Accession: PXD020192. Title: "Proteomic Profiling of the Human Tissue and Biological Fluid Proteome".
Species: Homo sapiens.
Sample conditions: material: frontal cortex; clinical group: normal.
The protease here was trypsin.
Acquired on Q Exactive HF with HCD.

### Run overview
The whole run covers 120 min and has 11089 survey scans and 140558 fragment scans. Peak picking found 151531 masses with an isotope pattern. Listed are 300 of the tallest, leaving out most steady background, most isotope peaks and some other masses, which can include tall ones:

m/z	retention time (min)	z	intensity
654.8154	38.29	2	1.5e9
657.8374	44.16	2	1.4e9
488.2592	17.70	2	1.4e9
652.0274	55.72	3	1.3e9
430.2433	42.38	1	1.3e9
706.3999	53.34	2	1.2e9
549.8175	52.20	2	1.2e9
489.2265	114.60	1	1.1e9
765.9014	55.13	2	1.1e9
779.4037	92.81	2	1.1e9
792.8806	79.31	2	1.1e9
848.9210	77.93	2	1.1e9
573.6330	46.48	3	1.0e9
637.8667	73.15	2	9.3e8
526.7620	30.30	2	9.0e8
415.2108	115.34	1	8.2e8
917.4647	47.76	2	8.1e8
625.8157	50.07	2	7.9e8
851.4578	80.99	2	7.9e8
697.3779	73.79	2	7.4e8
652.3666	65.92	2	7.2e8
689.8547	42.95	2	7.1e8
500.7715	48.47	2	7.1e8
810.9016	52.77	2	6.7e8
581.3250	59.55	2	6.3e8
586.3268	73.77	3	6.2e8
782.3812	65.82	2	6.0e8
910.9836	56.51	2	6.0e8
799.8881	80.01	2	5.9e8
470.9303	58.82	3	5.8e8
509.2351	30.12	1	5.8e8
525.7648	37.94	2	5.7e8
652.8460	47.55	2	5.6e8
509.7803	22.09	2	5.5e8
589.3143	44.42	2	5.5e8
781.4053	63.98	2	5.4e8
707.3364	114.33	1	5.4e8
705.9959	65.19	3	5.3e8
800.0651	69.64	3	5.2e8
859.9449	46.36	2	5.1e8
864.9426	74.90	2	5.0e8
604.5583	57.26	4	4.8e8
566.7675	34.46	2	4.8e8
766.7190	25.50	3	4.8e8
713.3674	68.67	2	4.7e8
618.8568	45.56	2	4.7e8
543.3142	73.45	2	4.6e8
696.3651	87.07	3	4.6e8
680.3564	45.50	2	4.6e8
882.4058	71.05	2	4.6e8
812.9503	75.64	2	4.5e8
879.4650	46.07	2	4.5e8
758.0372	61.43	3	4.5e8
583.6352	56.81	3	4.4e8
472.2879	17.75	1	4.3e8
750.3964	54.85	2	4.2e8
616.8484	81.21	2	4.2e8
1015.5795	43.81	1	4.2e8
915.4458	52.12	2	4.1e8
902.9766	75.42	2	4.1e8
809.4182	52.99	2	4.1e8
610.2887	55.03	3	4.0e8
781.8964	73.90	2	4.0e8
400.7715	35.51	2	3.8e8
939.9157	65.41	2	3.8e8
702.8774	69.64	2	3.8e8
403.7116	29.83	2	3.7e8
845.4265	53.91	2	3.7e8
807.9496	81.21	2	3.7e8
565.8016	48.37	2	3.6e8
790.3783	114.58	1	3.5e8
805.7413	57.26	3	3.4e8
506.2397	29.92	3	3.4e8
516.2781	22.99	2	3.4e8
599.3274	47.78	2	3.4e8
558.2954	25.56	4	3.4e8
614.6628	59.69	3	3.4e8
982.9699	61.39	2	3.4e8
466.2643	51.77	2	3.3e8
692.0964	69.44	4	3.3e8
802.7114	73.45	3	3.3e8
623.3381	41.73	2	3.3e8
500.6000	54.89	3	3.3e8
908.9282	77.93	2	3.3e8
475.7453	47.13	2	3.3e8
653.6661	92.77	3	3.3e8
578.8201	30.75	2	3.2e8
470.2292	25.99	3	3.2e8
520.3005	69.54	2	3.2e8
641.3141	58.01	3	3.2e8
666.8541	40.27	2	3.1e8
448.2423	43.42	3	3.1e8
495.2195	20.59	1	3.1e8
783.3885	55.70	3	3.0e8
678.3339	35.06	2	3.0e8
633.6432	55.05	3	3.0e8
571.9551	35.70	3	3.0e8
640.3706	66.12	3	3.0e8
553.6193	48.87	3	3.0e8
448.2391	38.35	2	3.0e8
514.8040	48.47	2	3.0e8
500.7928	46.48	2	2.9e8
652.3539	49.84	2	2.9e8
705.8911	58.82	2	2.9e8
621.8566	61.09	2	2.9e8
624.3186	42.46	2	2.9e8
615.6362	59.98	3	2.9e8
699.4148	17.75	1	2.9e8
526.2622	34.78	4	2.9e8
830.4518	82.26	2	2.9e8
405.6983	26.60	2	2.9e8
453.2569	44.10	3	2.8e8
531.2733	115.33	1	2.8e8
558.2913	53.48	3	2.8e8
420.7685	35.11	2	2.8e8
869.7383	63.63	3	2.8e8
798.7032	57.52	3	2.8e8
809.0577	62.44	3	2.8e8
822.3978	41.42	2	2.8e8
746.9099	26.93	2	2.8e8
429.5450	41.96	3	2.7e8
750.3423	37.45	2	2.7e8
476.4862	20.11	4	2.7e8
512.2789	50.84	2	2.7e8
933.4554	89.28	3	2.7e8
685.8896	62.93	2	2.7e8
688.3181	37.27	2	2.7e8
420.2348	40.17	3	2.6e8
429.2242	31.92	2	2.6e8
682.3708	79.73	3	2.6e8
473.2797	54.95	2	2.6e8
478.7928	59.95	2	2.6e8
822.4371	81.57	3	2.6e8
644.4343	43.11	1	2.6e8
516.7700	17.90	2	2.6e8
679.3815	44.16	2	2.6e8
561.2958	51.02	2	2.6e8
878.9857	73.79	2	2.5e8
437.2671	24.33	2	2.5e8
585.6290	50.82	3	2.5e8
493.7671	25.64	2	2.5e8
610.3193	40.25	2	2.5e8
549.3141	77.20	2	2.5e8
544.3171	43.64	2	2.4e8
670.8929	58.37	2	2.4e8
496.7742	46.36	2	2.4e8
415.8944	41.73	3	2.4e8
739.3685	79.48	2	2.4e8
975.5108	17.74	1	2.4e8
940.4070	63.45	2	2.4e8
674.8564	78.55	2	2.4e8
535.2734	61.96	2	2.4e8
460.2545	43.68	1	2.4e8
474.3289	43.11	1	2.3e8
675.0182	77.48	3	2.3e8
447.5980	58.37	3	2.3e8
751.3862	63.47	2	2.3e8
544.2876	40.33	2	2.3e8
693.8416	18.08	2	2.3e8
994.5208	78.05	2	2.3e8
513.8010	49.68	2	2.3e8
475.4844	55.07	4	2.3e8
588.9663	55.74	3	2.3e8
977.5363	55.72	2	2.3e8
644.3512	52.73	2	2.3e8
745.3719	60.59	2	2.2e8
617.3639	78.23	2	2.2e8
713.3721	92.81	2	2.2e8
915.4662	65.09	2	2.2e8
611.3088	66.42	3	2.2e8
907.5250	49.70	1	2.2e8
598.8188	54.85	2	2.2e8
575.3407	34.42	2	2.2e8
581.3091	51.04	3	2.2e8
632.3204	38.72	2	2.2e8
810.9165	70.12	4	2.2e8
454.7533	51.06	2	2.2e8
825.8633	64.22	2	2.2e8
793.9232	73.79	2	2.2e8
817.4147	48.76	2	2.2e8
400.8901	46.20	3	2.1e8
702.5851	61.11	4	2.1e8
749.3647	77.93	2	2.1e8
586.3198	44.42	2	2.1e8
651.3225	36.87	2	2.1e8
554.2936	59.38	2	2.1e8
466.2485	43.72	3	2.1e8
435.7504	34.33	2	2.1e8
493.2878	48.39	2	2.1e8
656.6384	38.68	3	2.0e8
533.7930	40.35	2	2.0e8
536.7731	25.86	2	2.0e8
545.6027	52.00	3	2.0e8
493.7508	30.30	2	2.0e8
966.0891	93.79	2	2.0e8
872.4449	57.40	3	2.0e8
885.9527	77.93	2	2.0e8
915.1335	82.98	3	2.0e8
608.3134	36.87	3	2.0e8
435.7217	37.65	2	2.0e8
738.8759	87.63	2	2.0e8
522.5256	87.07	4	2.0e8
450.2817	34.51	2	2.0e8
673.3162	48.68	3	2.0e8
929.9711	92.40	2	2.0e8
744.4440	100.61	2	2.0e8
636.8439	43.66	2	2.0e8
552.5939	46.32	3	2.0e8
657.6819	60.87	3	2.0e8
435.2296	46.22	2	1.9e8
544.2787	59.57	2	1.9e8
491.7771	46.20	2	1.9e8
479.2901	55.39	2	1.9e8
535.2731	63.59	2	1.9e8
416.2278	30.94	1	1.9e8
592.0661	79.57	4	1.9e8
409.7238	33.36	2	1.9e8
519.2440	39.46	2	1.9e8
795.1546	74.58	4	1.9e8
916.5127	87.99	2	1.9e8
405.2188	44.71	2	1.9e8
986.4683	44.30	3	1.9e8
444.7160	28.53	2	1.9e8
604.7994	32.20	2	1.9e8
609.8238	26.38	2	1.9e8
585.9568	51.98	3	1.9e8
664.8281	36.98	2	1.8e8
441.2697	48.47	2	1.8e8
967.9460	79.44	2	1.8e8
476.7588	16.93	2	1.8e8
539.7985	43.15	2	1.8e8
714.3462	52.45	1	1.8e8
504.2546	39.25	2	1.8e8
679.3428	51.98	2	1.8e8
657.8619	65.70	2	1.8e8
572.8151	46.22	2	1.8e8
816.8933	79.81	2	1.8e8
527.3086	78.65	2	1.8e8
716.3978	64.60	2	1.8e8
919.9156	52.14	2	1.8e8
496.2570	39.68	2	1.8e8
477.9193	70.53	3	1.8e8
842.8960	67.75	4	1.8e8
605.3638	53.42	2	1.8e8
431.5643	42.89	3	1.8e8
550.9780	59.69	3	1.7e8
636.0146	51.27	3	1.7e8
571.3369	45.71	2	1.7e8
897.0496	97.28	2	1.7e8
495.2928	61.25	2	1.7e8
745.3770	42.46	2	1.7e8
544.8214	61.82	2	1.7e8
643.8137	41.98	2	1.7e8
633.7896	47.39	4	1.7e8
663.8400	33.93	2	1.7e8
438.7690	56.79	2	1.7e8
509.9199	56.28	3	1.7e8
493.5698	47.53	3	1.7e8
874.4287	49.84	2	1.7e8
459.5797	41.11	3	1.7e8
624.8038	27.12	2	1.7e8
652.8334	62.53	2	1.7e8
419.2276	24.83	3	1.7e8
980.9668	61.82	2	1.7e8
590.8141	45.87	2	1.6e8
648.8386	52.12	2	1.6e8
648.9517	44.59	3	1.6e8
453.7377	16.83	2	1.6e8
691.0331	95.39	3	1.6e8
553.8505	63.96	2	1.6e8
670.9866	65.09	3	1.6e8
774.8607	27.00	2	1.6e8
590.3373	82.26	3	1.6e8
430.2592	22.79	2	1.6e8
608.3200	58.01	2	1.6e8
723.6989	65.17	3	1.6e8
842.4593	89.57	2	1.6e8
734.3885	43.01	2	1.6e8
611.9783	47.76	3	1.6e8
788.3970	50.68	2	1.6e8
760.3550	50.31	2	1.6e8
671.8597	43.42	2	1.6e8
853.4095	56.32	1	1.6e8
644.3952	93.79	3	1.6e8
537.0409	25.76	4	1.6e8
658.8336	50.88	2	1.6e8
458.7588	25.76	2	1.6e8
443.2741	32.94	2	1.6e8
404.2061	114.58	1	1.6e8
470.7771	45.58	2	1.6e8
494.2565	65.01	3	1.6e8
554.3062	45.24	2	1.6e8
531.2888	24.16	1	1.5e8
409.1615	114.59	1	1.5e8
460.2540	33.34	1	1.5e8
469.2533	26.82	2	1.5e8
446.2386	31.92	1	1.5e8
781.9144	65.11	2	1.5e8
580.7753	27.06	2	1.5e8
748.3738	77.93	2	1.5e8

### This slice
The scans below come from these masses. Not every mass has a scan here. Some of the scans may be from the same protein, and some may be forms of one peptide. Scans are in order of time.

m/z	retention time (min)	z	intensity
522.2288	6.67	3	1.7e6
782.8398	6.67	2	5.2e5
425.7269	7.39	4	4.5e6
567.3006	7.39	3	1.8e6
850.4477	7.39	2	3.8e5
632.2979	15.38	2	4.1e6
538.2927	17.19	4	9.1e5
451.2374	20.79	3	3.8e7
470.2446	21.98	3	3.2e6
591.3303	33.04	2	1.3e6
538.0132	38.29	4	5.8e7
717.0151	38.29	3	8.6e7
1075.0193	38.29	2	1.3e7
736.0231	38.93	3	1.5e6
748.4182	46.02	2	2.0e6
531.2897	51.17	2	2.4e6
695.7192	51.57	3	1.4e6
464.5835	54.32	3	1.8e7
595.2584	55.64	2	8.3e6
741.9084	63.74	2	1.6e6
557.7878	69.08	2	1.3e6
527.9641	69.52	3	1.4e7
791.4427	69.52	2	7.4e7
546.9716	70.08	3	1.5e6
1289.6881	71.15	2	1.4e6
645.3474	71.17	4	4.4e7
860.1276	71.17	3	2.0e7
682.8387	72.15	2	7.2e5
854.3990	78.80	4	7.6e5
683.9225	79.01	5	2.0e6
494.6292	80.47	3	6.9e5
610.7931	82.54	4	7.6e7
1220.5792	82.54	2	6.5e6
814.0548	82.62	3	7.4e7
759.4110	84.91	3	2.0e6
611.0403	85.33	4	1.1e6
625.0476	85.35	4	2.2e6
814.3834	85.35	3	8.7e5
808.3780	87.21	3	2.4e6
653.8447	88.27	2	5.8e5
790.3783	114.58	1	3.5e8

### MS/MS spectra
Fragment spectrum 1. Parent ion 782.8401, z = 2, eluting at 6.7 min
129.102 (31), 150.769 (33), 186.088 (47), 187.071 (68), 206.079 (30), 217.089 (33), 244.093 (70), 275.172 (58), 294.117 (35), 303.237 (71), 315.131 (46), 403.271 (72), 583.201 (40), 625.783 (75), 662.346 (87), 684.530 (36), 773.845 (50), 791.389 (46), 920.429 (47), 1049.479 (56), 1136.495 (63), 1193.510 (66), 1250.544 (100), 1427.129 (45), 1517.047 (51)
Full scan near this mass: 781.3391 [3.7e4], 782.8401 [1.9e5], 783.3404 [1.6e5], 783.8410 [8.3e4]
Peak annotations:
129.102  y1-H2O
186.088  b3
187.071  int(GE)
244.093  int(GGE)
275.172  y3
315.131  b4
403.271  y4
625.783  y13^2
662.346  y7
773.845  prec-H2O^2
791.389  y8
920.429  y9
1049.479  y10
1136.495  y11
1193.510  y12
1250.544  y13
Best match: AGGEGGSEEEGSDKGAK
Confidence in the match: near certain

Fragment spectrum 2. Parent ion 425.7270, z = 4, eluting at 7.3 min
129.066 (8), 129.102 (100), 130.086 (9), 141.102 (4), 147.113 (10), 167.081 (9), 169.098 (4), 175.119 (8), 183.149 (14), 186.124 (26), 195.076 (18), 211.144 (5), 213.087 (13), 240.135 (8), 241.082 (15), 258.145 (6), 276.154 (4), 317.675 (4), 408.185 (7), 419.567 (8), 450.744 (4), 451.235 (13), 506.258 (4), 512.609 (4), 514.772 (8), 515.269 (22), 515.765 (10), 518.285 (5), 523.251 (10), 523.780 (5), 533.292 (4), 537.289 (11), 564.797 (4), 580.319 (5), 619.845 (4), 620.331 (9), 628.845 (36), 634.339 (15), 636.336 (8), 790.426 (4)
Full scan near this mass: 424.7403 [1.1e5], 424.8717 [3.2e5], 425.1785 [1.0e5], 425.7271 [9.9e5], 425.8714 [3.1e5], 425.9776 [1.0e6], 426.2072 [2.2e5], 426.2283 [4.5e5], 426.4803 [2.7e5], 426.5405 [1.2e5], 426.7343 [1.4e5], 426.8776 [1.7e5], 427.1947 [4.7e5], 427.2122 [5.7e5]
Peak annotations:
129.102  y1-H2O
130.086  y1-NH3
147.113  y1
241.082  b2-H2O
258.145  y2-H2O
276.154  y2
419.567  y10^3
450.744  y7-H2O^2
451.235  y7-NH3^2
514.772  y8-H2O^2
515.269  y8-NH3^2
523.251  b5-H2O
523.780  y8^2
533.292  y4
580.319  y9^2
619.845  y10-H2O^2
620.331  y10-NH3^2
628.845  y10^2
636.336  b6-H2O
790.426  y6
Best match: EEGKPLQQEKEKEK
Confidence in the match: near certain

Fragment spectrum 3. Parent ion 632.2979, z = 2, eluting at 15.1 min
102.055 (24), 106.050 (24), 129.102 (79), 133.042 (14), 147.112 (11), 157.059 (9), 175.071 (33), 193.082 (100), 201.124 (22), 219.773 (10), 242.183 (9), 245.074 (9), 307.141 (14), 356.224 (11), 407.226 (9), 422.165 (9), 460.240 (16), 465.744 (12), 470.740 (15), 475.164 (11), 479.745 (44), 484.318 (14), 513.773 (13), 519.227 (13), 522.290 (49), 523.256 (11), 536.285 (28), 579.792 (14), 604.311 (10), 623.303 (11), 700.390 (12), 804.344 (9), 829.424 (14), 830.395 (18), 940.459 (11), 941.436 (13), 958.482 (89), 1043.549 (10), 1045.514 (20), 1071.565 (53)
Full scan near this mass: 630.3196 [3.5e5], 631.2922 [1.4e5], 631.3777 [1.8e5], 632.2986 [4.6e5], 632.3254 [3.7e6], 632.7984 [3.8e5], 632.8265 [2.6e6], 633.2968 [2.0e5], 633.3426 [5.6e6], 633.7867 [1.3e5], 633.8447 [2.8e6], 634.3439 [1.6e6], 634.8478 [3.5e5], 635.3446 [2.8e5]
Peak annotations:
102.055  imm. E
129.102  y1-H2O
133.042  imm. C(cam)
147.112  y1
460.240  y4
623.303  prec-H2O^2
804.344  b7
Best match: SAC(+57.02)KEDIPSEK
Confidence in the match: toss-up

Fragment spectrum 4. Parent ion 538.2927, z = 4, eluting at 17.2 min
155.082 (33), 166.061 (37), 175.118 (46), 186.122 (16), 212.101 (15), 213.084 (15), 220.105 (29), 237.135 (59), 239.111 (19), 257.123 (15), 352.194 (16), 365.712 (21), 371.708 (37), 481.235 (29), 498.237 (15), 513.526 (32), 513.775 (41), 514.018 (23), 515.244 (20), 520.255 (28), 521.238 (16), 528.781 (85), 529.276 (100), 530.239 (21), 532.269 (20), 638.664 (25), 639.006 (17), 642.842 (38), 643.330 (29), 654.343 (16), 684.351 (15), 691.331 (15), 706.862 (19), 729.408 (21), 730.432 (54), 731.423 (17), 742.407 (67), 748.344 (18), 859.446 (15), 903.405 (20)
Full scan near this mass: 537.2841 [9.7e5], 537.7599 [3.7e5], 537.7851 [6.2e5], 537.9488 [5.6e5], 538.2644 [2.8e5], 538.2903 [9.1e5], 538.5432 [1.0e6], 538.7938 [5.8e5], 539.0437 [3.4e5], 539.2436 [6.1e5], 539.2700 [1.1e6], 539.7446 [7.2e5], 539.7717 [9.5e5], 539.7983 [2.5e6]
Peak annotations:
237.135  b2
371.708  y6^2
513.526  y17^4
513.775  y17^4 M+1
515.244  y4-NH3
528.781  y9^2
532.269  y4
684.351  y17^3
742.407  y6
Best match: VHLEKETKEEGKPLQQEK
Confidence in the match: very likely

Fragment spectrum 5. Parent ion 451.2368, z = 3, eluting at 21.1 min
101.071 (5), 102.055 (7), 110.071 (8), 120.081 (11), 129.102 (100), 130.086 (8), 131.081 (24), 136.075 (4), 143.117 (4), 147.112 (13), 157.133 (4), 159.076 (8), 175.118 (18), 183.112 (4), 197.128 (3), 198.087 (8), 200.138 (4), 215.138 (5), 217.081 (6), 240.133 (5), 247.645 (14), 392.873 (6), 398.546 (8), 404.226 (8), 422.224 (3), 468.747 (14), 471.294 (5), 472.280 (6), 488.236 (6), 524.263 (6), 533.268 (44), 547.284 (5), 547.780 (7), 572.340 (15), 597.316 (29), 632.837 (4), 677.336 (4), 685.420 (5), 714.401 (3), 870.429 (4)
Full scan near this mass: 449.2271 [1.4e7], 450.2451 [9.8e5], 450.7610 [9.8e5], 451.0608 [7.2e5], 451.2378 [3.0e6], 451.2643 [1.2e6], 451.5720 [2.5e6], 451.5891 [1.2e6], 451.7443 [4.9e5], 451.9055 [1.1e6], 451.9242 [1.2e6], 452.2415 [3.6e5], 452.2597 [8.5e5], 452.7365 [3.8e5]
Peak annotations:
102.055  imm. E
131.081  a2
136.075  imm. Y
159.076  b2
175.118  y1
247.645  y3^2
398.546  y9^3
404.226  y6^2
422.224  y10^3
468.747  y7^2
524.263  y8-H2O^2
533.268  y8^2
597.316  y9^2
632.837  y10^2
677.336  y5-NH3
Best match: SAKEEIAEYRR
Confidence in the match: near certain

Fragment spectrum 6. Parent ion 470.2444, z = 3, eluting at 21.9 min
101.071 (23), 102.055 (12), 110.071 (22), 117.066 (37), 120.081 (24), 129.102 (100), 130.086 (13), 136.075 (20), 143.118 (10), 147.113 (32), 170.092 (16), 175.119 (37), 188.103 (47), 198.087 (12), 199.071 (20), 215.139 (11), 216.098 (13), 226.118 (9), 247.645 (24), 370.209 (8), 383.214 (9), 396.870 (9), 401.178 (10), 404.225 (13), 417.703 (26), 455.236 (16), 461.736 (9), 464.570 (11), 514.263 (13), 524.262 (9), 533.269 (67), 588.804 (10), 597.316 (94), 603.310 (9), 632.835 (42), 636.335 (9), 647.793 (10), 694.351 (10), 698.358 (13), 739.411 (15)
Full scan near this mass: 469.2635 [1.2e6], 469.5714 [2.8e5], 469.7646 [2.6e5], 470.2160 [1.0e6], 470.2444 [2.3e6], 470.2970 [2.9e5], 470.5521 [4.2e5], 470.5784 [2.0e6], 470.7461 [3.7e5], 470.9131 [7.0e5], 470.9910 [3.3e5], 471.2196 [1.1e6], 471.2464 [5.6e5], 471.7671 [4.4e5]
Compared with scan 5, this peptide measures about 57.02 Da heavier. Shared peaks include scan 5's y1, y3^2, y6^2, y8^2, y9^2 and y10^2. Shifted by that mass: that scan's b2 to 216.098.
Peak annotations:
102.055  imm. E
117.066  a1
136.075  imm. Y
175.119  y1
188.103  a2
198.087  b2-H2O
216.098  b2
247.645  y3^2
404.225  y6^2
464.570  prec-NH3^3
524.262  y8-H2O^2
533.269  y8^2
588.804  y9-NH3^2
597.316  y9^2
632.835  y10^2
Best match: (+57.02)-SAKEEIAEYRR
Confidence in the match: toss-up

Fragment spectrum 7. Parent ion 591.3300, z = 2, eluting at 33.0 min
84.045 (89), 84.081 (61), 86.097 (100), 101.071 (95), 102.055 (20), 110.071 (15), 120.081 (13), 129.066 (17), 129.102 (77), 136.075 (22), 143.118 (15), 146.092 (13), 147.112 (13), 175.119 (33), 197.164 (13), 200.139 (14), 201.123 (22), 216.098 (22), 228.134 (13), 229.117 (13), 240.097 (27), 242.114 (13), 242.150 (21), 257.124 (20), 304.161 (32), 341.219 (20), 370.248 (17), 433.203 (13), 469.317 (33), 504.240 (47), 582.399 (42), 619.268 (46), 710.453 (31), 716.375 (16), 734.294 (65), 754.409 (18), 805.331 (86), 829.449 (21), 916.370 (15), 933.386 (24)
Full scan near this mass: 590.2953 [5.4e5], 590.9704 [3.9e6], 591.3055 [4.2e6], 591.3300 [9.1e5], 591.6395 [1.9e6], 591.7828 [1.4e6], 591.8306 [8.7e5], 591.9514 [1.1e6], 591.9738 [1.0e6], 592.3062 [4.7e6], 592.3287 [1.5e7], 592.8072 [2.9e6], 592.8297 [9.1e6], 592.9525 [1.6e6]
Peak annotations:
84.045  imm. E-H2O
84.081  imm. K-NH3
86.097  imm. L/I
101.071  imm. Q
102.055  imm. E
129.102  y1-H2O
147.112  y1
216.098  b2
754.409  y7
Best match: SQVLPQEGPVK
Confidence in the match: likely
Apparently also in the isolation window: KIQVLQQQADDAEER (3+), giving y1 175.119, y2 304.161, y3 433.203, b4 469.317, y4 504.240, b5 582.399, y5 619.268, b6 710.453, y6 734.294, y7 805.331, y8 933.386

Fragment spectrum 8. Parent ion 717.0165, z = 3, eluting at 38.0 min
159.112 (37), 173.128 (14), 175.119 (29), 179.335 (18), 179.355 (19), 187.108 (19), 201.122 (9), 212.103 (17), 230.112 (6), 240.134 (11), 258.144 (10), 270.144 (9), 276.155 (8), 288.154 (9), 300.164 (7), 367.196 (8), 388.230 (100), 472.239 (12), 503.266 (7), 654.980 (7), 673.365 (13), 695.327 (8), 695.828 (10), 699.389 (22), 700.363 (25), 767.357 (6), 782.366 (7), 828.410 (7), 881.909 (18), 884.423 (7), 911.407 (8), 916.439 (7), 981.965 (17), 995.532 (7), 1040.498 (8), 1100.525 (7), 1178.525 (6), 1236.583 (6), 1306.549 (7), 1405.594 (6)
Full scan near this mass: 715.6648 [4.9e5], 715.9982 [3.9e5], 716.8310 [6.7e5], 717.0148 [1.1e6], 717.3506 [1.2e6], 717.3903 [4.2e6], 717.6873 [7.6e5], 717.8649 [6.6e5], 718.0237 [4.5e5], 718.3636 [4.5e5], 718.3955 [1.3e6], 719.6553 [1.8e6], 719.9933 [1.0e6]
Peak annotations:
159.112  a2
187.108  b2
258.144  y2-H2O
270.144  b3-H2O
276.155  y2
288.154  b3
654.980  y16^3
767.357  y12^2
782.366  y6
881.909  y14^2
911.407  y7
981.965  y16^2
1306.549  y10
1405.594  y11
Best match: SVTVTQKVEEHEETFEEK
Confidence in the match: near certain

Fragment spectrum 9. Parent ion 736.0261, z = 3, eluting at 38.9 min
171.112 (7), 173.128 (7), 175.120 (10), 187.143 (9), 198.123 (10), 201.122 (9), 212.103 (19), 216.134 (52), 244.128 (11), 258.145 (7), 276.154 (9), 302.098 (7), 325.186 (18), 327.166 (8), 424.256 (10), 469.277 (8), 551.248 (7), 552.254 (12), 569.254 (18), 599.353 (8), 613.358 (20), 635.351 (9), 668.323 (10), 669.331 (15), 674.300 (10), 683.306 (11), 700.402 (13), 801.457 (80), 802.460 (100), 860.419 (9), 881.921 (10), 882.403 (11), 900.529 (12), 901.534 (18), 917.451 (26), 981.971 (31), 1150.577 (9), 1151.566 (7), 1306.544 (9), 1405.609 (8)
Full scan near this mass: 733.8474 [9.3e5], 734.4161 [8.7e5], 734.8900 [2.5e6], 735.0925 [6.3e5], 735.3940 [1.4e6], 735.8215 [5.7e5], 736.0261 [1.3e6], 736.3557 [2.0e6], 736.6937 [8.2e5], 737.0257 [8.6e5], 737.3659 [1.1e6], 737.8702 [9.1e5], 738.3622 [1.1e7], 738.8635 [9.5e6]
Peak annotations:
216.134  a2
244.128  b2
258.145  y2-H2O
276.154  y2
327.166  y5^2
801.457  b7
881.921  y14^2
900.529  b8
981.971  y16^2
1306.544  y10
1405.609  y11
Best match: (+57.02)-SVTVTQKVEEHEETFEEK
Confidence in the match: long shot

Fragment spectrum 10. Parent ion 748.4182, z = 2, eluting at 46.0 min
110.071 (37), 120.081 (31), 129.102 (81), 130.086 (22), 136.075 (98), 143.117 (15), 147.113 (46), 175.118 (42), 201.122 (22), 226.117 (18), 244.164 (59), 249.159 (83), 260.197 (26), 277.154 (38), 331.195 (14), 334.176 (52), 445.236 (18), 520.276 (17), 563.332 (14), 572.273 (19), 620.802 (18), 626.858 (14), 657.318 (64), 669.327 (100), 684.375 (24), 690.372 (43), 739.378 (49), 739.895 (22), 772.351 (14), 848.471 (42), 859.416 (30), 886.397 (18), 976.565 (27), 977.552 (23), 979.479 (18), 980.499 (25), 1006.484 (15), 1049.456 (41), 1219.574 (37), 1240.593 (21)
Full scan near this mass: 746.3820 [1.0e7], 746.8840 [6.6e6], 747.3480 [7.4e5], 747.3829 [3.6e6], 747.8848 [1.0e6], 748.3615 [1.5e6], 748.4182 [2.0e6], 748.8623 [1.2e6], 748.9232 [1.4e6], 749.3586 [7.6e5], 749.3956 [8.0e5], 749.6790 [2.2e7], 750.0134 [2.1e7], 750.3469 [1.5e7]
Peak annotations:
129.102  y1-H2O
130.086  y1-NH3
136.075  imm. Y
147.113  y1
226.117  b2-H2O
260.197  y2
520.276  b4
626.858  y11^2
684.375  y12^2
848.471  y8
976.565  y9
Best match: KDYLKTDISTALK
Confidence in the match: very likely

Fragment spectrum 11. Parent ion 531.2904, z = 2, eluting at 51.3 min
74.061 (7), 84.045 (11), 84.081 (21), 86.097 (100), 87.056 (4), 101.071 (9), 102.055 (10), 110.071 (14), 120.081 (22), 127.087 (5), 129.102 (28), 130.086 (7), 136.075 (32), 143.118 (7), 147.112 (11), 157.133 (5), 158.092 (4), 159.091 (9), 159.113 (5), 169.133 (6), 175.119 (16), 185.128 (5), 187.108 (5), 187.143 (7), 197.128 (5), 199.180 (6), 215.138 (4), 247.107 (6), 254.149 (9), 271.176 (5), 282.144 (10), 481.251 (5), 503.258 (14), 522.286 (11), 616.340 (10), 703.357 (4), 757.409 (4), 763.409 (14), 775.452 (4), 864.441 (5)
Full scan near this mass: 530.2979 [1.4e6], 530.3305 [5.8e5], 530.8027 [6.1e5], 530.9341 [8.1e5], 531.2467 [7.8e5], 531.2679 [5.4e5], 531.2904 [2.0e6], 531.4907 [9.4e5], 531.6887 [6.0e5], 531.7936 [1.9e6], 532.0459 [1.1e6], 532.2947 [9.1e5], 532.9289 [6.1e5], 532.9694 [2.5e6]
Peak annotations:
84.045  imm. Q-NH3
86.097  imm. L/I
101.071  imm. Q
120.081  imm. F
158.092  a1
175.119  y1
271.176  a2
282.144  b2-NH3
503.258  y5
522.286  prec-H2O^2
616.340  b5
763.409  y7
Best match: (+57.02)-QLFLGGVDR
Confidence in the match: likely

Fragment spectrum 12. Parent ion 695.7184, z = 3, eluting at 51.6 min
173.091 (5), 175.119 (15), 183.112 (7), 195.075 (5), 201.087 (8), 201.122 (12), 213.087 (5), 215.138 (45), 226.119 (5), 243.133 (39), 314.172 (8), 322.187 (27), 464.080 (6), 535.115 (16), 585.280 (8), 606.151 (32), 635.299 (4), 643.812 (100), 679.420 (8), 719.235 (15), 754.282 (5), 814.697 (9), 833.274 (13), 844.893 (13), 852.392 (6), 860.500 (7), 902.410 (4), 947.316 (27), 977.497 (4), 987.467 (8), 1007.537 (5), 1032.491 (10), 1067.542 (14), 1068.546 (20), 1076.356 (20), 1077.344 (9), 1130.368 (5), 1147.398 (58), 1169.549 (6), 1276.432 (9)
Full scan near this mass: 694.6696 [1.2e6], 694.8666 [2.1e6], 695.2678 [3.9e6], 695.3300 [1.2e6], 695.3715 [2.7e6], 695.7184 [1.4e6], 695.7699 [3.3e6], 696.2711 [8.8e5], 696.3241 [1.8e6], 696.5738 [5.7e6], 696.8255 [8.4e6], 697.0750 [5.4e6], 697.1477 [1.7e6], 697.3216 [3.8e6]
Peak annotations: none
Best match: no peptide assigned

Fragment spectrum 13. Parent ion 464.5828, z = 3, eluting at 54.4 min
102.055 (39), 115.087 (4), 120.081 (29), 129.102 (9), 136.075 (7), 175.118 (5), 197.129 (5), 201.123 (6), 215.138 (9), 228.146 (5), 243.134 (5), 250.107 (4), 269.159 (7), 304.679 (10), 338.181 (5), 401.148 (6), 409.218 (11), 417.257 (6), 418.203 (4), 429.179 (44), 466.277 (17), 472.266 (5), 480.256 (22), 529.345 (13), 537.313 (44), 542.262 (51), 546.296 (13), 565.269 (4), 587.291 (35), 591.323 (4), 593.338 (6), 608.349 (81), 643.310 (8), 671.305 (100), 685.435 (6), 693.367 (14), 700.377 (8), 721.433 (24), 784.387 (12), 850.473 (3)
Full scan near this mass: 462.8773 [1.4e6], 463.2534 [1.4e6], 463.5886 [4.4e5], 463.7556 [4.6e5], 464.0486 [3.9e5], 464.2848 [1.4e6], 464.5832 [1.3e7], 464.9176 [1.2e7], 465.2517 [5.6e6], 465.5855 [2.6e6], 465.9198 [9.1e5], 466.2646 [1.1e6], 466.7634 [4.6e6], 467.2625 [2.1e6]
Peak annotations:
102.055  imm. E
129.102  y1-H2O
136.075  imm. Y
215.138  int(IE-CO)
243.134  int(IE)
269.159  y4^2
304.679  y5^2
429.179  b4
466.277  y3
537.313  y4
542.262  b5
591.323  y5-NH3
608.349  y5
643.310  a6
671.305  b6
721.433  y6
784.387  b7
850.473  y7
Best match: M(+15.99)ALD(-18.01)IEIAAYRK
Confidence in the match: likely
Also possible: M(+15.99)ALDIE(-18.01)IAAYRK (long shot)

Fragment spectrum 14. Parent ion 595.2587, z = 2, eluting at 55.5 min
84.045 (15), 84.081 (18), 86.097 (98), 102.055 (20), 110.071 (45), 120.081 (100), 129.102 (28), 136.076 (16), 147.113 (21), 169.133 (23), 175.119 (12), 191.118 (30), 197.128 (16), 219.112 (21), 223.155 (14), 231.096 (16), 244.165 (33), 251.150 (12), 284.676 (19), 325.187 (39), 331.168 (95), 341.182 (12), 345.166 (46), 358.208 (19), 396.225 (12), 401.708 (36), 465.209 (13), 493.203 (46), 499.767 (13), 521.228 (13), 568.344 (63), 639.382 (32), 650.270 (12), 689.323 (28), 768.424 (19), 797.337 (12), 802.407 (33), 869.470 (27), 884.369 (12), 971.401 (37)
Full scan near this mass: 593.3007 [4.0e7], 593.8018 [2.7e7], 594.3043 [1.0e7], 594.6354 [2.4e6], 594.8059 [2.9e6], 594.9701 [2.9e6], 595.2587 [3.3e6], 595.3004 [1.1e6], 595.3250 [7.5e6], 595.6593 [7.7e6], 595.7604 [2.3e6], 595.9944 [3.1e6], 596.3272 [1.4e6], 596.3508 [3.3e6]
Peak annotations:
84.045  imm. E-H2O
102.055  imm. E
120.081  imm. F
175.119  y1
191.118  a2
219.112  b2
521.228  y3
650.270  y4
797.337  y5
884.369  y6
971.401  y7
Best match: FASSFEWC(+57.02)R
Confidence in the match: very likely

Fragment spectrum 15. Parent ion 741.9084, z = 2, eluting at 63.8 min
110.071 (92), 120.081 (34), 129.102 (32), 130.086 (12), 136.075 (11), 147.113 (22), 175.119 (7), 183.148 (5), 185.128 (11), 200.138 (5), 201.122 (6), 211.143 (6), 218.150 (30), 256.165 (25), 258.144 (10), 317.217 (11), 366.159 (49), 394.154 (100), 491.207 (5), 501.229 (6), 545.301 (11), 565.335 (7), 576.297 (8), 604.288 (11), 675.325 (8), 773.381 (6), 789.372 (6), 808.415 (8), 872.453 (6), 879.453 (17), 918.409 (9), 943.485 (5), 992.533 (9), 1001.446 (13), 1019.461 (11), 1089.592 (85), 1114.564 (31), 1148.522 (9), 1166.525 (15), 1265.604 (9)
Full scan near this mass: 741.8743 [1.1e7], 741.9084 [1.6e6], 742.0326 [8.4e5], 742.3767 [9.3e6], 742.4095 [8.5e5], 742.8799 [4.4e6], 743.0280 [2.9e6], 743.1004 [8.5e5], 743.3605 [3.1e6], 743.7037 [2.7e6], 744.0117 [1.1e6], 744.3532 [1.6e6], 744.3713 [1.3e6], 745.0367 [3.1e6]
Peak annotations:
175.119  y1
185.128  b2
256.165  b3
1114.564  y10
Best match: LAALPAAELVQAC(+57.02)R
Confidence in the match: toss-up

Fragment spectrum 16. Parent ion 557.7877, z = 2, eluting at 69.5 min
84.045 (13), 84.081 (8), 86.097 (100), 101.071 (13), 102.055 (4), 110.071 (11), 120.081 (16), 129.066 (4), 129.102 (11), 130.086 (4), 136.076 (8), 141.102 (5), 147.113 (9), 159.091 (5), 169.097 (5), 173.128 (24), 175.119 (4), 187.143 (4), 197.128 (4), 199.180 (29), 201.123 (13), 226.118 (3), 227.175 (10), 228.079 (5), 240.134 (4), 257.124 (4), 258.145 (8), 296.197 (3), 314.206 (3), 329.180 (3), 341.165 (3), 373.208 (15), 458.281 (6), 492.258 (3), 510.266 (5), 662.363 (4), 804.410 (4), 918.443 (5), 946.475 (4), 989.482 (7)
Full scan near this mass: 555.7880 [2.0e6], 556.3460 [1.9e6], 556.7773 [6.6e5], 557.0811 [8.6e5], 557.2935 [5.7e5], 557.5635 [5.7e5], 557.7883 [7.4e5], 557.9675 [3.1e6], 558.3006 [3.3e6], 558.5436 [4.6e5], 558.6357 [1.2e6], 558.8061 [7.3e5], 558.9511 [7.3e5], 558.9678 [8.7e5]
Peak annotations: none
Best match: not identified

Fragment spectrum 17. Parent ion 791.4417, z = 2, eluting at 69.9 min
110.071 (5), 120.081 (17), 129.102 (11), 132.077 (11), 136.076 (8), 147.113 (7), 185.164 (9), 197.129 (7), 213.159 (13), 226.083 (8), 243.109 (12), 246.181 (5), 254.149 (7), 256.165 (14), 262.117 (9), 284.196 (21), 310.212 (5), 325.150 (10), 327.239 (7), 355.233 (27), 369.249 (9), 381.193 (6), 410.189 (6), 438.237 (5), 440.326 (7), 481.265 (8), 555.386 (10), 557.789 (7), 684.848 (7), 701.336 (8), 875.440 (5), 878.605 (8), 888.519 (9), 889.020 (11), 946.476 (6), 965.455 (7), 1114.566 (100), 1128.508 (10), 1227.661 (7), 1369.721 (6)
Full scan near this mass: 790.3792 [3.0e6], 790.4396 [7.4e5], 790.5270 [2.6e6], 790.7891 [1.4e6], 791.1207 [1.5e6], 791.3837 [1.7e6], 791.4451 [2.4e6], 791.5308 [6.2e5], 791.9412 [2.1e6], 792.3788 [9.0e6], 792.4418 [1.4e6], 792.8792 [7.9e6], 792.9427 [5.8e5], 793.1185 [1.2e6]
Peak annotations:
185.164  a2
213.159  b2
256.165  int(LAA)
284.196  b3
327.239  a4
355.233  b4
369.249  int(LAAL)
557.789  y10^2
875.440  y7
946.476  y8
1114.566  y10
1227.661  y11
1369.721  y13
Best match: VLAALPAAELVQAC(+57.02)R
Confidence in the match: very likely

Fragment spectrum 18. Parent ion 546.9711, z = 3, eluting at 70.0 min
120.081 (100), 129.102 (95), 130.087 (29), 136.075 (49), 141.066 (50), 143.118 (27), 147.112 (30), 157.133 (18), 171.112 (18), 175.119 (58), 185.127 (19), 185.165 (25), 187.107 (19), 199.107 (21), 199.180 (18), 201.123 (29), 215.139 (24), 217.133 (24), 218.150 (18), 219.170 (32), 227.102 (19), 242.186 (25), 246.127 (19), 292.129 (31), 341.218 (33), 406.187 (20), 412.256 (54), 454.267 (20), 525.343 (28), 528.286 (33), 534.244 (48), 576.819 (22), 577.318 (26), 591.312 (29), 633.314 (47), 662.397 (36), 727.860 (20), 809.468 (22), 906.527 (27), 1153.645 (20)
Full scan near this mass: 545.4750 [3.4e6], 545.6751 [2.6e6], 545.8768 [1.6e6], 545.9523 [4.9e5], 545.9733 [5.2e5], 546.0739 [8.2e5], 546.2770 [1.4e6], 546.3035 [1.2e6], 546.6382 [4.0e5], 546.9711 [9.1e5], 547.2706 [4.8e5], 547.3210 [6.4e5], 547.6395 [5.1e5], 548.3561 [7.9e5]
Peak annotations:
129.102  a1
175.119  y1
242.186  a2
341.218  b3
406.187  y3
412.256  b4
525.343  b5
534.244  y4
633.314  y5
Best match: (+57.02)-VLAALPAAELVQAC(+57.02)R
Confidence in the match: likely

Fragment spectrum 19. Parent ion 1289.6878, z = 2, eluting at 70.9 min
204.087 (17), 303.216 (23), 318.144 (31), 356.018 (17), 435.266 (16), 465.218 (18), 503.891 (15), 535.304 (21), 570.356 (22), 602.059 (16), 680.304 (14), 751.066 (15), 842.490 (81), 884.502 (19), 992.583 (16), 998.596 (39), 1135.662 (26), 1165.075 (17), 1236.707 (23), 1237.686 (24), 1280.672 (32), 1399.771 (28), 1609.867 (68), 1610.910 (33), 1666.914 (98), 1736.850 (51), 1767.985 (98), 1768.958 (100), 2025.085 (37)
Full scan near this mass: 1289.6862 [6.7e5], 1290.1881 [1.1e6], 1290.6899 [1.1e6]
Peak annotations:
318.144  b3-H2O
465.218  b4-H2O
535.304  y5
680.304  b7-H2O
842.490  y8
884.502  y16^2
998.596  y9
1135.662  y10
1236.707  y11
1280.672  prec-H2O^2
1399.771  y12
1666.914  y15
1736.850  b16
1767.985  y16
2025.085  y19
Best match: FSTFAGSITGPLYTHRPPITISSK
Confidence in the match: very likely

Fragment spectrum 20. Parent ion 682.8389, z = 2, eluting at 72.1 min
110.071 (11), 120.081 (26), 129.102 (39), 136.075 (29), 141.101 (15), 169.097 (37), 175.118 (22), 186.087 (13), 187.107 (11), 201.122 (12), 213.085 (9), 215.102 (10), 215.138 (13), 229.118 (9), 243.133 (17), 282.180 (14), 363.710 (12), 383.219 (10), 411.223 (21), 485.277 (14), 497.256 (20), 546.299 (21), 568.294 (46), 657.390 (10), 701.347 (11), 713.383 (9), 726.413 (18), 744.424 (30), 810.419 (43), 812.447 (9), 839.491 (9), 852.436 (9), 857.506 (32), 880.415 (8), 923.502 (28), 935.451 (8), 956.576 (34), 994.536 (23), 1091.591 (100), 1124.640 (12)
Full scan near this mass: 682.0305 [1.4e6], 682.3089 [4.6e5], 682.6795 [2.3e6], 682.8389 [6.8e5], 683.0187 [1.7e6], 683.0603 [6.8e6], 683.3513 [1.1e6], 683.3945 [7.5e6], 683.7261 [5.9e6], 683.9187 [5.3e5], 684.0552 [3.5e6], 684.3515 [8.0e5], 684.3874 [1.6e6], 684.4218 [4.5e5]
Peak annotations:
120.081  imm. F
175.118  y1
215.138  a2
243.133  b2
497.256  y8^2
701.347  b6
880.415  y7
Best match: LEEIESLFDNR
Confidence in the match: very likely

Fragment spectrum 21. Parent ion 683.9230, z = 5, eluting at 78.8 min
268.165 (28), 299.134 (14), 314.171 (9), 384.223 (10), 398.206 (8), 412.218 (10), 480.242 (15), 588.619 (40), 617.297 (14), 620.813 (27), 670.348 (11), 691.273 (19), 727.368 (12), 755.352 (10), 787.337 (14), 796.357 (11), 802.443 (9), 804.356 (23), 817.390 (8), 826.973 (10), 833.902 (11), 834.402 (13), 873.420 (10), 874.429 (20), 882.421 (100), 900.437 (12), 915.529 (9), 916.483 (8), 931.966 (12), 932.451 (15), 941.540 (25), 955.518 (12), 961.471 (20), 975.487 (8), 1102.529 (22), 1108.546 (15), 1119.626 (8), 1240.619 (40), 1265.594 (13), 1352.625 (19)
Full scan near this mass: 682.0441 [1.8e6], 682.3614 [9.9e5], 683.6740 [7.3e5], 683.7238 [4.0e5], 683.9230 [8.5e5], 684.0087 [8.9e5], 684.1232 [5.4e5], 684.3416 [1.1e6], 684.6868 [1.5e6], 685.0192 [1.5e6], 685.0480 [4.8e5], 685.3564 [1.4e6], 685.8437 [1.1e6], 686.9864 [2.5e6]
Peak annotations:
299.134  y5-NH3^2
691.273  b6
727.368  y6
755.352  y13^2
787.337  b7-NH3
804.356  b7
874.429  y7
961.471  y8
1108.546  y9
Best match: SAC(+57.02)KEDIPSEKSEEITTGSAWFSFLESHNK at M+1
Confidence in the match: toss-up

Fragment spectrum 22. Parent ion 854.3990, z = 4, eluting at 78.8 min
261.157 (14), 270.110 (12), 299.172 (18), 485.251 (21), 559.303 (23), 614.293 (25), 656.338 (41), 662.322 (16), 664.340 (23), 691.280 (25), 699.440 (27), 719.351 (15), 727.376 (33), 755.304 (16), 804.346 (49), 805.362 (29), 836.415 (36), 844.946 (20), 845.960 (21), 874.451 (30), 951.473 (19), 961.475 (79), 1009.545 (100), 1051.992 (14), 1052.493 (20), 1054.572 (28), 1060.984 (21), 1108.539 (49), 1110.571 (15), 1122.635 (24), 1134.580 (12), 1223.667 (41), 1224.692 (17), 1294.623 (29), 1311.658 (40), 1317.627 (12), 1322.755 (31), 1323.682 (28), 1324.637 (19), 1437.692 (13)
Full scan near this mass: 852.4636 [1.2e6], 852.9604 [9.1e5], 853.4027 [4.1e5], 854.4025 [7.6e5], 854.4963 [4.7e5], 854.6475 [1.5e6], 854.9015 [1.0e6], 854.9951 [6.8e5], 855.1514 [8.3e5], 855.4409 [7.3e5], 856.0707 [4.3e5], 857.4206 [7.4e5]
Peak annotations:
261.157  y2
485.251  y4
614.293  y5
691.280  b6
727.376  y6
804.346  b7
874.451  y7
961.475  y8
1051.992  b20-H2O^2
1052.493  b20-NH3^2
1060.984  b20^2
1108.539  y9
1294.623  y10
Best match: SAC(+57.02)KEDIPSEKSEEITTGSAWFSFLESHNK
Confidence in the match: very likely
Apparently also in the isolation window: KASVVTLPVYLNFTR (2+), giving b7 699.440, y8 1009.545, y9 1122.635, y11 1322.755

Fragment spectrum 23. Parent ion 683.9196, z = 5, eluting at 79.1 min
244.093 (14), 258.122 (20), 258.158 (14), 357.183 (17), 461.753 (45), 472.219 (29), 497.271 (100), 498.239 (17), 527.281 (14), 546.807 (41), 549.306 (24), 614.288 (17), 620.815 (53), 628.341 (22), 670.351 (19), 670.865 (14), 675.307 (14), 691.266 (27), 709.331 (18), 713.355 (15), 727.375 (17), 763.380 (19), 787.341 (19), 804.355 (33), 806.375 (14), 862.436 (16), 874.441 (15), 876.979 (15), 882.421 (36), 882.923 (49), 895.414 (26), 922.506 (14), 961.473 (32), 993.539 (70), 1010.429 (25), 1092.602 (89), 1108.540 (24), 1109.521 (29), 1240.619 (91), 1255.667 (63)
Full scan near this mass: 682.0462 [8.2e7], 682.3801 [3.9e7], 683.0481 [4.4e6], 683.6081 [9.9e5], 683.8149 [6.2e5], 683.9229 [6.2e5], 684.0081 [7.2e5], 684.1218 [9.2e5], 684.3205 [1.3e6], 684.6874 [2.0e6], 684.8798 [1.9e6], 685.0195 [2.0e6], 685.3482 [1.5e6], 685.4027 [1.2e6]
Peak annotations:
614.288  y5
691.266  b6
727.375  y6
804.355  b7
874.441  y7
961.473  y8
1108.540  y9
Best match: SAC(+57.02)KEDIPSEKSEEITTGSAWFSFLESHNK at M+1
Confidence in the match: toss-up

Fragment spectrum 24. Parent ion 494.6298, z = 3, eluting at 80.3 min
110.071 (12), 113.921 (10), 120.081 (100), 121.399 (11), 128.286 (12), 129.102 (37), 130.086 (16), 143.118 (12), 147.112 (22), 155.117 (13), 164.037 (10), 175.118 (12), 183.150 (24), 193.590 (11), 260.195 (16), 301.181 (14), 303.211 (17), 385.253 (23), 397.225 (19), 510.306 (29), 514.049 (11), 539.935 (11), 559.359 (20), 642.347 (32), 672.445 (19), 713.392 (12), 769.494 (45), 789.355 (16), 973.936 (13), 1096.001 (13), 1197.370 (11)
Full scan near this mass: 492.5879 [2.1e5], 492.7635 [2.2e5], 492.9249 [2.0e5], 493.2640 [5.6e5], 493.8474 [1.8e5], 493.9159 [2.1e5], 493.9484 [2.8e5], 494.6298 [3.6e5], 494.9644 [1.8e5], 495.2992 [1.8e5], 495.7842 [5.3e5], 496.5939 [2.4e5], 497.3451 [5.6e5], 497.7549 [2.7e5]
Peak annotations:
129.102  y1-H2O
130.086  y1-NH3
147.112  y1
260.195  y2
385.253  y6^2
397.225  int(PLW)
510.306  int(PLWL)
559.359  y4
642.347  b6
672.445  y5
713.392  b7
769.494  y6
Best match: KELVDGAPLWLLK
Confidence in the match: near certain

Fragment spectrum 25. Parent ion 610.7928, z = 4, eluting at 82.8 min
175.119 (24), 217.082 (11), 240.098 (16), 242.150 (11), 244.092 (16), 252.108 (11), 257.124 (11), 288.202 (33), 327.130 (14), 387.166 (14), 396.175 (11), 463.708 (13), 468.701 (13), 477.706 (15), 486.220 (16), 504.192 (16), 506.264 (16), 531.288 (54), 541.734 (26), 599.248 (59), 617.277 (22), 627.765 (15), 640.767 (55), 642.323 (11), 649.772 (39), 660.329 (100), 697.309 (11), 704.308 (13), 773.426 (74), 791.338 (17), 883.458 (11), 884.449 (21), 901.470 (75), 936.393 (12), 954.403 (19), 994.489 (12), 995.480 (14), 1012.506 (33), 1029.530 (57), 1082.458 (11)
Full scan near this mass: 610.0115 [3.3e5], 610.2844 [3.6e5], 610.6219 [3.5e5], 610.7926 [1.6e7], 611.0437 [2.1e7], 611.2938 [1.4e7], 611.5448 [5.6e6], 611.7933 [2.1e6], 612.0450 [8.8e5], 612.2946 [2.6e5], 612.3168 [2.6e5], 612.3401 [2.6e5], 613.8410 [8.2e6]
Peak annotations:
175.119  y1
217.082  int(DT)
242.150  int(IQ)
244.092  int(QD)
252.108  b2
257.124  int(QQ)
288.202  y2
387.166  b7-H2O^2
396.175  b7^2
468.701  b8-H2O^2
477.706  b8^2
486.220  int(LENE)
504.192  b4
506.264  y8-H2O^2
531.288  y4
541.734  b9^2
599.248  b10^2
617.277  b5
640.767  b11-H2O^2
642.323  y5-H2O
649.772  b11^2
660.329  y5
697.309  b12-H2O^2
704.308  b6
791.338  b7
883.458  y7-H2O
884.449  y7-NH3
901.470  y7
936.393  b8-H2O
954.403  b8
1012.506  y8-NH3
1029.530  y8
1082.458  b9
Best match: HNHDLSSYQDTIQQLENELR
Confidence in the match: near certain

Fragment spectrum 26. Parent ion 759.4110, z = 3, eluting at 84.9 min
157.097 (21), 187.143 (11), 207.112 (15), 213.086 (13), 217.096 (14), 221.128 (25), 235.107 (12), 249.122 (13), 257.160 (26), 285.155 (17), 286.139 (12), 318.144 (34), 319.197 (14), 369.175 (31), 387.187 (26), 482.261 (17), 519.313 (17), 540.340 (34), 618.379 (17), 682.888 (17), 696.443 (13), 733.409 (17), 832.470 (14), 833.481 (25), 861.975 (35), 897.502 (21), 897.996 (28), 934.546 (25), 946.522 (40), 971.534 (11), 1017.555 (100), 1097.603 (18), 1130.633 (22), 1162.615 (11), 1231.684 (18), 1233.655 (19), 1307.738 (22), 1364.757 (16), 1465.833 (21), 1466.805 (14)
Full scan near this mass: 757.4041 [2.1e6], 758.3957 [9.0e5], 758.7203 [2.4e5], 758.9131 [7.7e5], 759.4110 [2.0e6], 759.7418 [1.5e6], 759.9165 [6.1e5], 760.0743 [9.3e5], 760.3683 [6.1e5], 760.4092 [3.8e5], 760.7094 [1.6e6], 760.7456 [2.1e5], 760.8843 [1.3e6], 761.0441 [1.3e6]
Relative to scan 19, the neutral mass is about 302.15 Da lighter. Shifted by that mass: scan 19's y8 to 540.340 (y5 here), y9 to 696.443 (y6 here), y11 to 934.546 (y8 here), y12 to 1097.603 (y9 here), y15 to 1364.757 (y12 here).
Peak annotations:
207.112  a2
217.096  b2-H2O
235.107  b2
318.144  b3-H2O
540.340  y5
682.888  y12^2
696.443  y6
733.409  y13^2
833.481  y15^2
861.975  y16^2
897.502  y17^2
897.996  y17^2 M+1
934.546  y8
1097.603  y9
1307.738  y11
1364.757  y12
1465.833  y13
Best match: FSTFAGSITGPLYTHRPPITI
Confidence in the match: near certain

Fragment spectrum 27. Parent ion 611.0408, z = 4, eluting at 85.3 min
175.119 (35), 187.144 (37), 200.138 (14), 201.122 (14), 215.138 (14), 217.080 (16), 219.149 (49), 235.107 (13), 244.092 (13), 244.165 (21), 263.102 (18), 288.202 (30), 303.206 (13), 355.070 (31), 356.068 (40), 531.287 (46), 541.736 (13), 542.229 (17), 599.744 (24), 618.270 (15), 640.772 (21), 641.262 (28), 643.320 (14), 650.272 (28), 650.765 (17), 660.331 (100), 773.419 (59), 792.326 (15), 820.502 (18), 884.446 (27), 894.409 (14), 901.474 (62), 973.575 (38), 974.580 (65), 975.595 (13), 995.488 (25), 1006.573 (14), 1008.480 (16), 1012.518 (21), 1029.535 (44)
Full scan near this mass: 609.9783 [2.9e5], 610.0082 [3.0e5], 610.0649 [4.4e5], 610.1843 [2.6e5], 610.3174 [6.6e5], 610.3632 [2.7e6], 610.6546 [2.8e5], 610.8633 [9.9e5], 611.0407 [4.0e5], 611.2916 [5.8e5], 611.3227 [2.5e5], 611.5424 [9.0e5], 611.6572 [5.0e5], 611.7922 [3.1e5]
Against scan 25, the neutral mass is about 0.99 Da heavier. The peaks in common include that scan's y1, y2, y4, y5, y7 and y8. Shifted by that mass, divided by the ion's charge: scan 25's b5 to 618.270, b7 to 792.326, b9^2 to 542.229, b10^2 to 599.744, b11^2 to 650.272.
Peak annotations:
175.119  y1
187.144  int(TI-CO)
201.122  int(LS)
215.138  int(TI)
217.080  int(DT)
244.092  b4-H2O^2
288.202  y2
531.287  y4
542.229  b9^2
599.744  b10^2
618.270  b5
641.262  b11-H2O^2
650.272  b11^2
660.331  y5
773.419  y6
792.326  b7
884.446  y7-NH3
901.474  y7
1012.518  y8-NH3
1029.535  y8
Best match: HN(+0.98)HDLSSYQDTIQQLENELR
Confidence in the match: very likely

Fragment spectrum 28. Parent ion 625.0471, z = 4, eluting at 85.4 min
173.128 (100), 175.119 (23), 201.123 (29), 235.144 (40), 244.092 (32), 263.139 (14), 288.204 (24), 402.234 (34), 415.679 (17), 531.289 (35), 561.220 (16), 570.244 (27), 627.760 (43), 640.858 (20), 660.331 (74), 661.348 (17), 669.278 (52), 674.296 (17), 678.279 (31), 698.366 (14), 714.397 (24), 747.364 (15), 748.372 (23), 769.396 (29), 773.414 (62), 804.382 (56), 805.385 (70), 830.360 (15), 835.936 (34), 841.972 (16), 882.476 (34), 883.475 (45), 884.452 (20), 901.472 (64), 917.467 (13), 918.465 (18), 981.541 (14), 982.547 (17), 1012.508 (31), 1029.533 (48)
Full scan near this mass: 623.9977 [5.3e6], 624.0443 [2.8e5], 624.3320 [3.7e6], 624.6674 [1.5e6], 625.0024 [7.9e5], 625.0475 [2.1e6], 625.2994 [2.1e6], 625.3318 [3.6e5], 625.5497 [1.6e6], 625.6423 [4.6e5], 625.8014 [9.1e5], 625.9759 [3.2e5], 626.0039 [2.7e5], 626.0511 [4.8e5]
Peak annotations:
173.128  int(LS-CO)
175.119  y1
201.123  int(LS)
244.092  int(QD)
288.204  y2
415.679  b7-H2O^2
531.289  y4
561.220  b4
570.244  b9^2
627.760  b10^2
660.331  y5
669.278  b11-H2O^2
674.296  b5
678.279  b11^2
773.414  y6
830.360  b7-H2O
884.452  y7-NH3
901.472  y7
1012.508  y8-NH3
1029.533  y8
Best match: H(+57.02)NHDLSSYQDTIQQLENELR
Confidence in the match: long shot
Also possible: HNH(+57.02)DLSSYQDTIQQLENELR (long shot); (+57.02)-HNHDLSSYQDTIQQLENELR (long shot)

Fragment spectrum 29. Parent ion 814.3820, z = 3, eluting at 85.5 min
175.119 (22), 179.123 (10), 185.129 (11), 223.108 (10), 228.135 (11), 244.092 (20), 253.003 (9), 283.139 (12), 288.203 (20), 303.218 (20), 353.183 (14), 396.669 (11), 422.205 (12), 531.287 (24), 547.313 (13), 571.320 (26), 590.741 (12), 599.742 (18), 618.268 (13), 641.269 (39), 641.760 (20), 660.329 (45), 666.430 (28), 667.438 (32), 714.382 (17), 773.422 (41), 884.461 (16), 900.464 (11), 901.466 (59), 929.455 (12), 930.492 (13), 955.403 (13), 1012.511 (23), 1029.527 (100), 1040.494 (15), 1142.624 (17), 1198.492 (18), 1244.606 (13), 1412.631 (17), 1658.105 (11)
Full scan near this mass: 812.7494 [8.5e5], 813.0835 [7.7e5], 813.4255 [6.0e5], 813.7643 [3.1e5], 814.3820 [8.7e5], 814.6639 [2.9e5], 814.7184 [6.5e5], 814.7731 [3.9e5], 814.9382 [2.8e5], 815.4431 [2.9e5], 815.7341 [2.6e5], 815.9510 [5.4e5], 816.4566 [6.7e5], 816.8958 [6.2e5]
The same neutral mass as scan 27, in a different charge state and at about the same time. Shared peaks include scan 27's b10^2, y1, y2, y4, y5, y6, y7 and y8.
Peak annotations:
175.119  y1
244.092  b4-H2O^2
288.203  y2
396.669  b7^2
531.287  y4
590.741  b10-H2O^2
599.742  b10^2
618.268  b5
641.269  b11-H2O^2
641.760  b11-NH3^2
660.329  y5
773.422  y6
884.461  y7-NH3
901.466  y7
955.403  b8
1012.511  y8-NH3
1029.527  y8
1142.624  y9
1198.492  b10
1412.631  b12
Best match: HN(+0.98)HDLSSYQDTIQQLENELR
Confidence in the match: very likely

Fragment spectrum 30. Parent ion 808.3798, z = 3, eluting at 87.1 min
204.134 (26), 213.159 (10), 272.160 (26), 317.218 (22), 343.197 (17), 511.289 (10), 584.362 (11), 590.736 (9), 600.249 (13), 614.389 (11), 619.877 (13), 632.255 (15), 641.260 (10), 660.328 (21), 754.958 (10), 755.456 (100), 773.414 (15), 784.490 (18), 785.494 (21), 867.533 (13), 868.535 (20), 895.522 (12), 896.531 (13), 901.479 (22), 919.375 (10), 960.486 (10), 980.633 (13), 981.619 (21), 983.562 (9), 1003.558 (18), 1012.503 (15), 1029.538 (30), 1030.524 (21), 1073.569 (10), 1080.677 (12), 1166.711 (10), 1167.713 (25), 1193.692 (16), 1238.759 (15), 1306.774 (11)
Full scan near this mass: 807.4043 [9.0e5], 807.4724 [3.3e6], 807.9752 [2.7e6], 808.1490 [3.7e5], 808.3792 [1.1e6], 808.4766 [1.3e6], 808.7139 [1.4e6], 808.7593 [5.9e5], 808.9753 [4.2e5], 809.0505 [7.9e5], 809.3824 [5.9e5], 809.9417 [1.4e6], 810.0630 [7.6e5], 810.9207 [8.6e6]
Peak annotations:
343.197  int(TIQ)
590.736  b10^2
600.249  b5
632.255  b11-H2O^2
641.260  b11^2
660.328  y5
773.414  y6
901.479  y7
919.375  b8-H2O
960.486  y16-NH3^2
1012.503  y8-NH3
1029.538  y8
Best match: HN(-17.03)HDLSSYQDTIQQLENELR
Confidence in the match: long shot

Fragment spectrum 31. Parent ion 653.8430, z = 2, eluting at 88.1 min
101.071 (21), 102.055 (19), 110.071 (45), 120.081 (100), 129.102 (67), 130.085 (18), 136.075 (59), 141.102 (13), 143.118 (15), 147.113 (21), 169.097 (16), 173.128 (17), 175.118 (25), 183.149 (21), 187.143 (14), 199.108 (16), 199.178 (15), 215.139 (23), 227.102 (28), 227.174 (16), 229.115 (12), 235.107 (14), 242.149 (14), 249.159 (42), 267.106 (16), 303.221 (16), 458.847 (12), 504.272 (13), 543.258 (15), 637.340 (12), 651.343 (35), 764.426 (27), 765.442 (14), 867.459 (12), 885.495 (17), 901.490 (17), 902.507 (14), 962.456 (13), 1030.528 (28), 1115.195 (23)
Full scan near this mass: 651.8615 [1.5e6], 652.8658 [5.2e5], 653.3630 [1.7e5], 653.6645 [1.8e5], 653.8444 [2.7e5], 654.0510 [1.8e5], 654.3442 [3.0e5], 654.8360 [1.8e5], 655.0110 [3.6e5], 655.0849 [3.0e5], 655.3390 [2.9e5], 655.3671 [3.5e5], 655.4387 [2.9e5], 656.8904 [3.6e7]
Peak annotations:
102.055  imm. E
110.071  imm. H
120.081  imm. F
136.075  imm. Y
175.118  y1
249.159  a2
267.106  int(EH)
504.272  y4
543.258  b4
651.343  y5
764.426  y6
901.490  y7
1030.528  y8
Best match: YIEHIFEISR
Confidence in the match: near certain

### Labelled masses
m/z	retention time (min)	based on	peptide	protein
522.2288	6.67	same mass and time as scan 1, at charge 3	AGGEGGSEEEGSDKGAK	NEFM
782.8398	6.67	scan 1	AGGEGGSEEEGSDKGAK	NEFM
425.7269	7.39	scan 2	EEGKPLQQEKEKEK	NEFM
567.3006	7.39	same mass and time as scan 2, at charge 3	EEGKPLQQEKEKEK	NEFM
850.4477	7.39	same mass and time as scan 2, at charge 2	EEGKPLQQEKEKEK	NEFM
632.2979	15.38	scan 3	SAC(+57.02)KEDIPSEK (uncertain)	PEA15, if the peptide is right
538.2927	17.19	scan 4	VHLEKETKEEGKPLQQEK	NEFM
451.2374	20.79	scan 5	SAKEEIAEYRR	NEFM
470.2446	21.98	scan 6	(+57.02)-SAKEEIAEYRR (uncertain)	NEFM, if the peptide is right
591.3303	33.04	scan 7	SQVLPQEGPVK (uncertain)	BTBD8, if the peptide is right
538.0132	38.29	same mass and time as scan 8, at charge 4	SVTVTQKVEEHEETFEEK	NEFM
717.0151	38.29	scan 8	SVTVTQKVEEHEETFEEK	NEFM
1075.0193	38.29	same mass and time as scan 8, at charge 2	SVTVTQKVEEHEETFEEK	NEFM
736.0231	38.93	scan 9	(+57.02)-SVTVTQKVEEHEETFEEK (only a guess)	NEFM, if the peptide is right
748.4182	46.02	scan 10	KDYLKTDISTALK	NEFM
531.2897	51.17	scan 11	(+57.02)-QLFLGGVDR (uncertain)	SLC25A4, if the peptide is right
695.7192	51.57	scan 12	unknown	-
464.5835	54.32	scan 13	M(+15.99)ALD(-18.01)IEIAAYRK (site uncertain)	NEFM (or a close relative)
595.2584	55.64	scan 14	FASSFEWC(+57.02)R	FBXO2
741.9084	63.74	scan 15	LAALPAAELVQAC(+57.02)R (only a guess)	FBXO2, if the peptide is right
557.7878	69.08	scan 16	unknown	-
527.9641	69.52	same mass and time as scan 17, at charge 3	VLAALPAAELVQAC(+57.02)R	FBXO2
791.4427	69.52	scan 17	VLAALPAAELVQAC(+57.02)R	FBXO2
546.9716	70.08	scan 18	(+57.02)-VLAALPAAELVQAC(+57.02)R (uncertain)	FBXO2, if the peptide is right
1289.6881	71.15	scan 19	FSTFAGSITGPLYTHRPPITISSK	NEFM
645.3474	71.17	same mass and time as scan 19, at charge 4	FSTFAGSITGPLYTHRPPITISSK	NEFM
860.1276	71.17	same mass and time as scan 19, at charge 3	FSTFAGSITGPLYTHRPPITISSK	NEFM
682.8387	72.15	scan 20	LEEIESLFDNR	SLC2A13
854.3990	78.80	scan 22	SAC(+57.02)KEDIPSEKSEEITTGSAWFSFLESHNK	PEA15
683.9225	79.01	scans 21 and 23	SAC(+57.02)KEDIPSEKSEEITTGSAWFSFLESHNK at M+1 (uncertain)	PEA15, if the peptide is right
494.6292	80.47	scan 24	KELVDGAPLWLLK	FBXO2
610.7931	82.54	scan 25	HNHDLSSYQDTIQQLENELR	NEFM
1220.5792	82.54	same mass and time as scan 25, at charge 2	HNHDLSSYQDTIQQLENELR	NEFM
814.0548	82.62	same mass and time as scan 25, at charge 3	HNHDLSSYQDTIQQLENELR	NEFM
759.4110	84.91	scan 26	FSTFAGSITGPLYTHRPPITI	NEFM
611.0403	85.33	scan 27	HN(+0.98)HDLSSYQDTIQQLENELR	NEFM
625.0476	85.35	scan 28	H(+57.02)NHDLSSYQDTIQQLENELR (only a guess)	NEFM, if the peptide is right
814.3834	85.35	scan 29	HN(+0.98)HDLSSYQDTIQQLENELR	NEFM
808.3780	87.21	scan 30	HN(-17.03)HDLSSYQDTIQQLENELR (only a guess)	NEFM, if the peptide is right
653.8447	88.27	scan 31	YIEHIFEISR	PEA15
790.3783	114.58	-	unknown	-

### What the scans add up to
- Scans 1, 2, 4, 5, 8, 10, 13, 19, 25, 26, 27 and 29: 10 peptides of Neurofilament medium polypeptide (NEFM, P07197). These scans cover residues 259-271, 312-322, 352-371, 392-403, 412-435, 755-793 and 876-893 of its 916 residues. 1 of the peptides could also come from a close relative. Scans 6, 9, 28 and 30 may belong here too.
- Scans 14, 17 and 24: 3 peptides of F-box only protein 2 (FBXO2, Q9UK22). These scans cover residues 58-72, 79-91 and 169-177 of its 296 residues. Scans 15 and 18 may belong here too.
- Scans 22 and 31: 2 peptides of Astrocytic phosphoprotein PEA-15 (PEA15, Q15121). These scans cover residues 25-54 and 62-71 of its 130 residues. Scans 3, 21 and 23 may belong here too.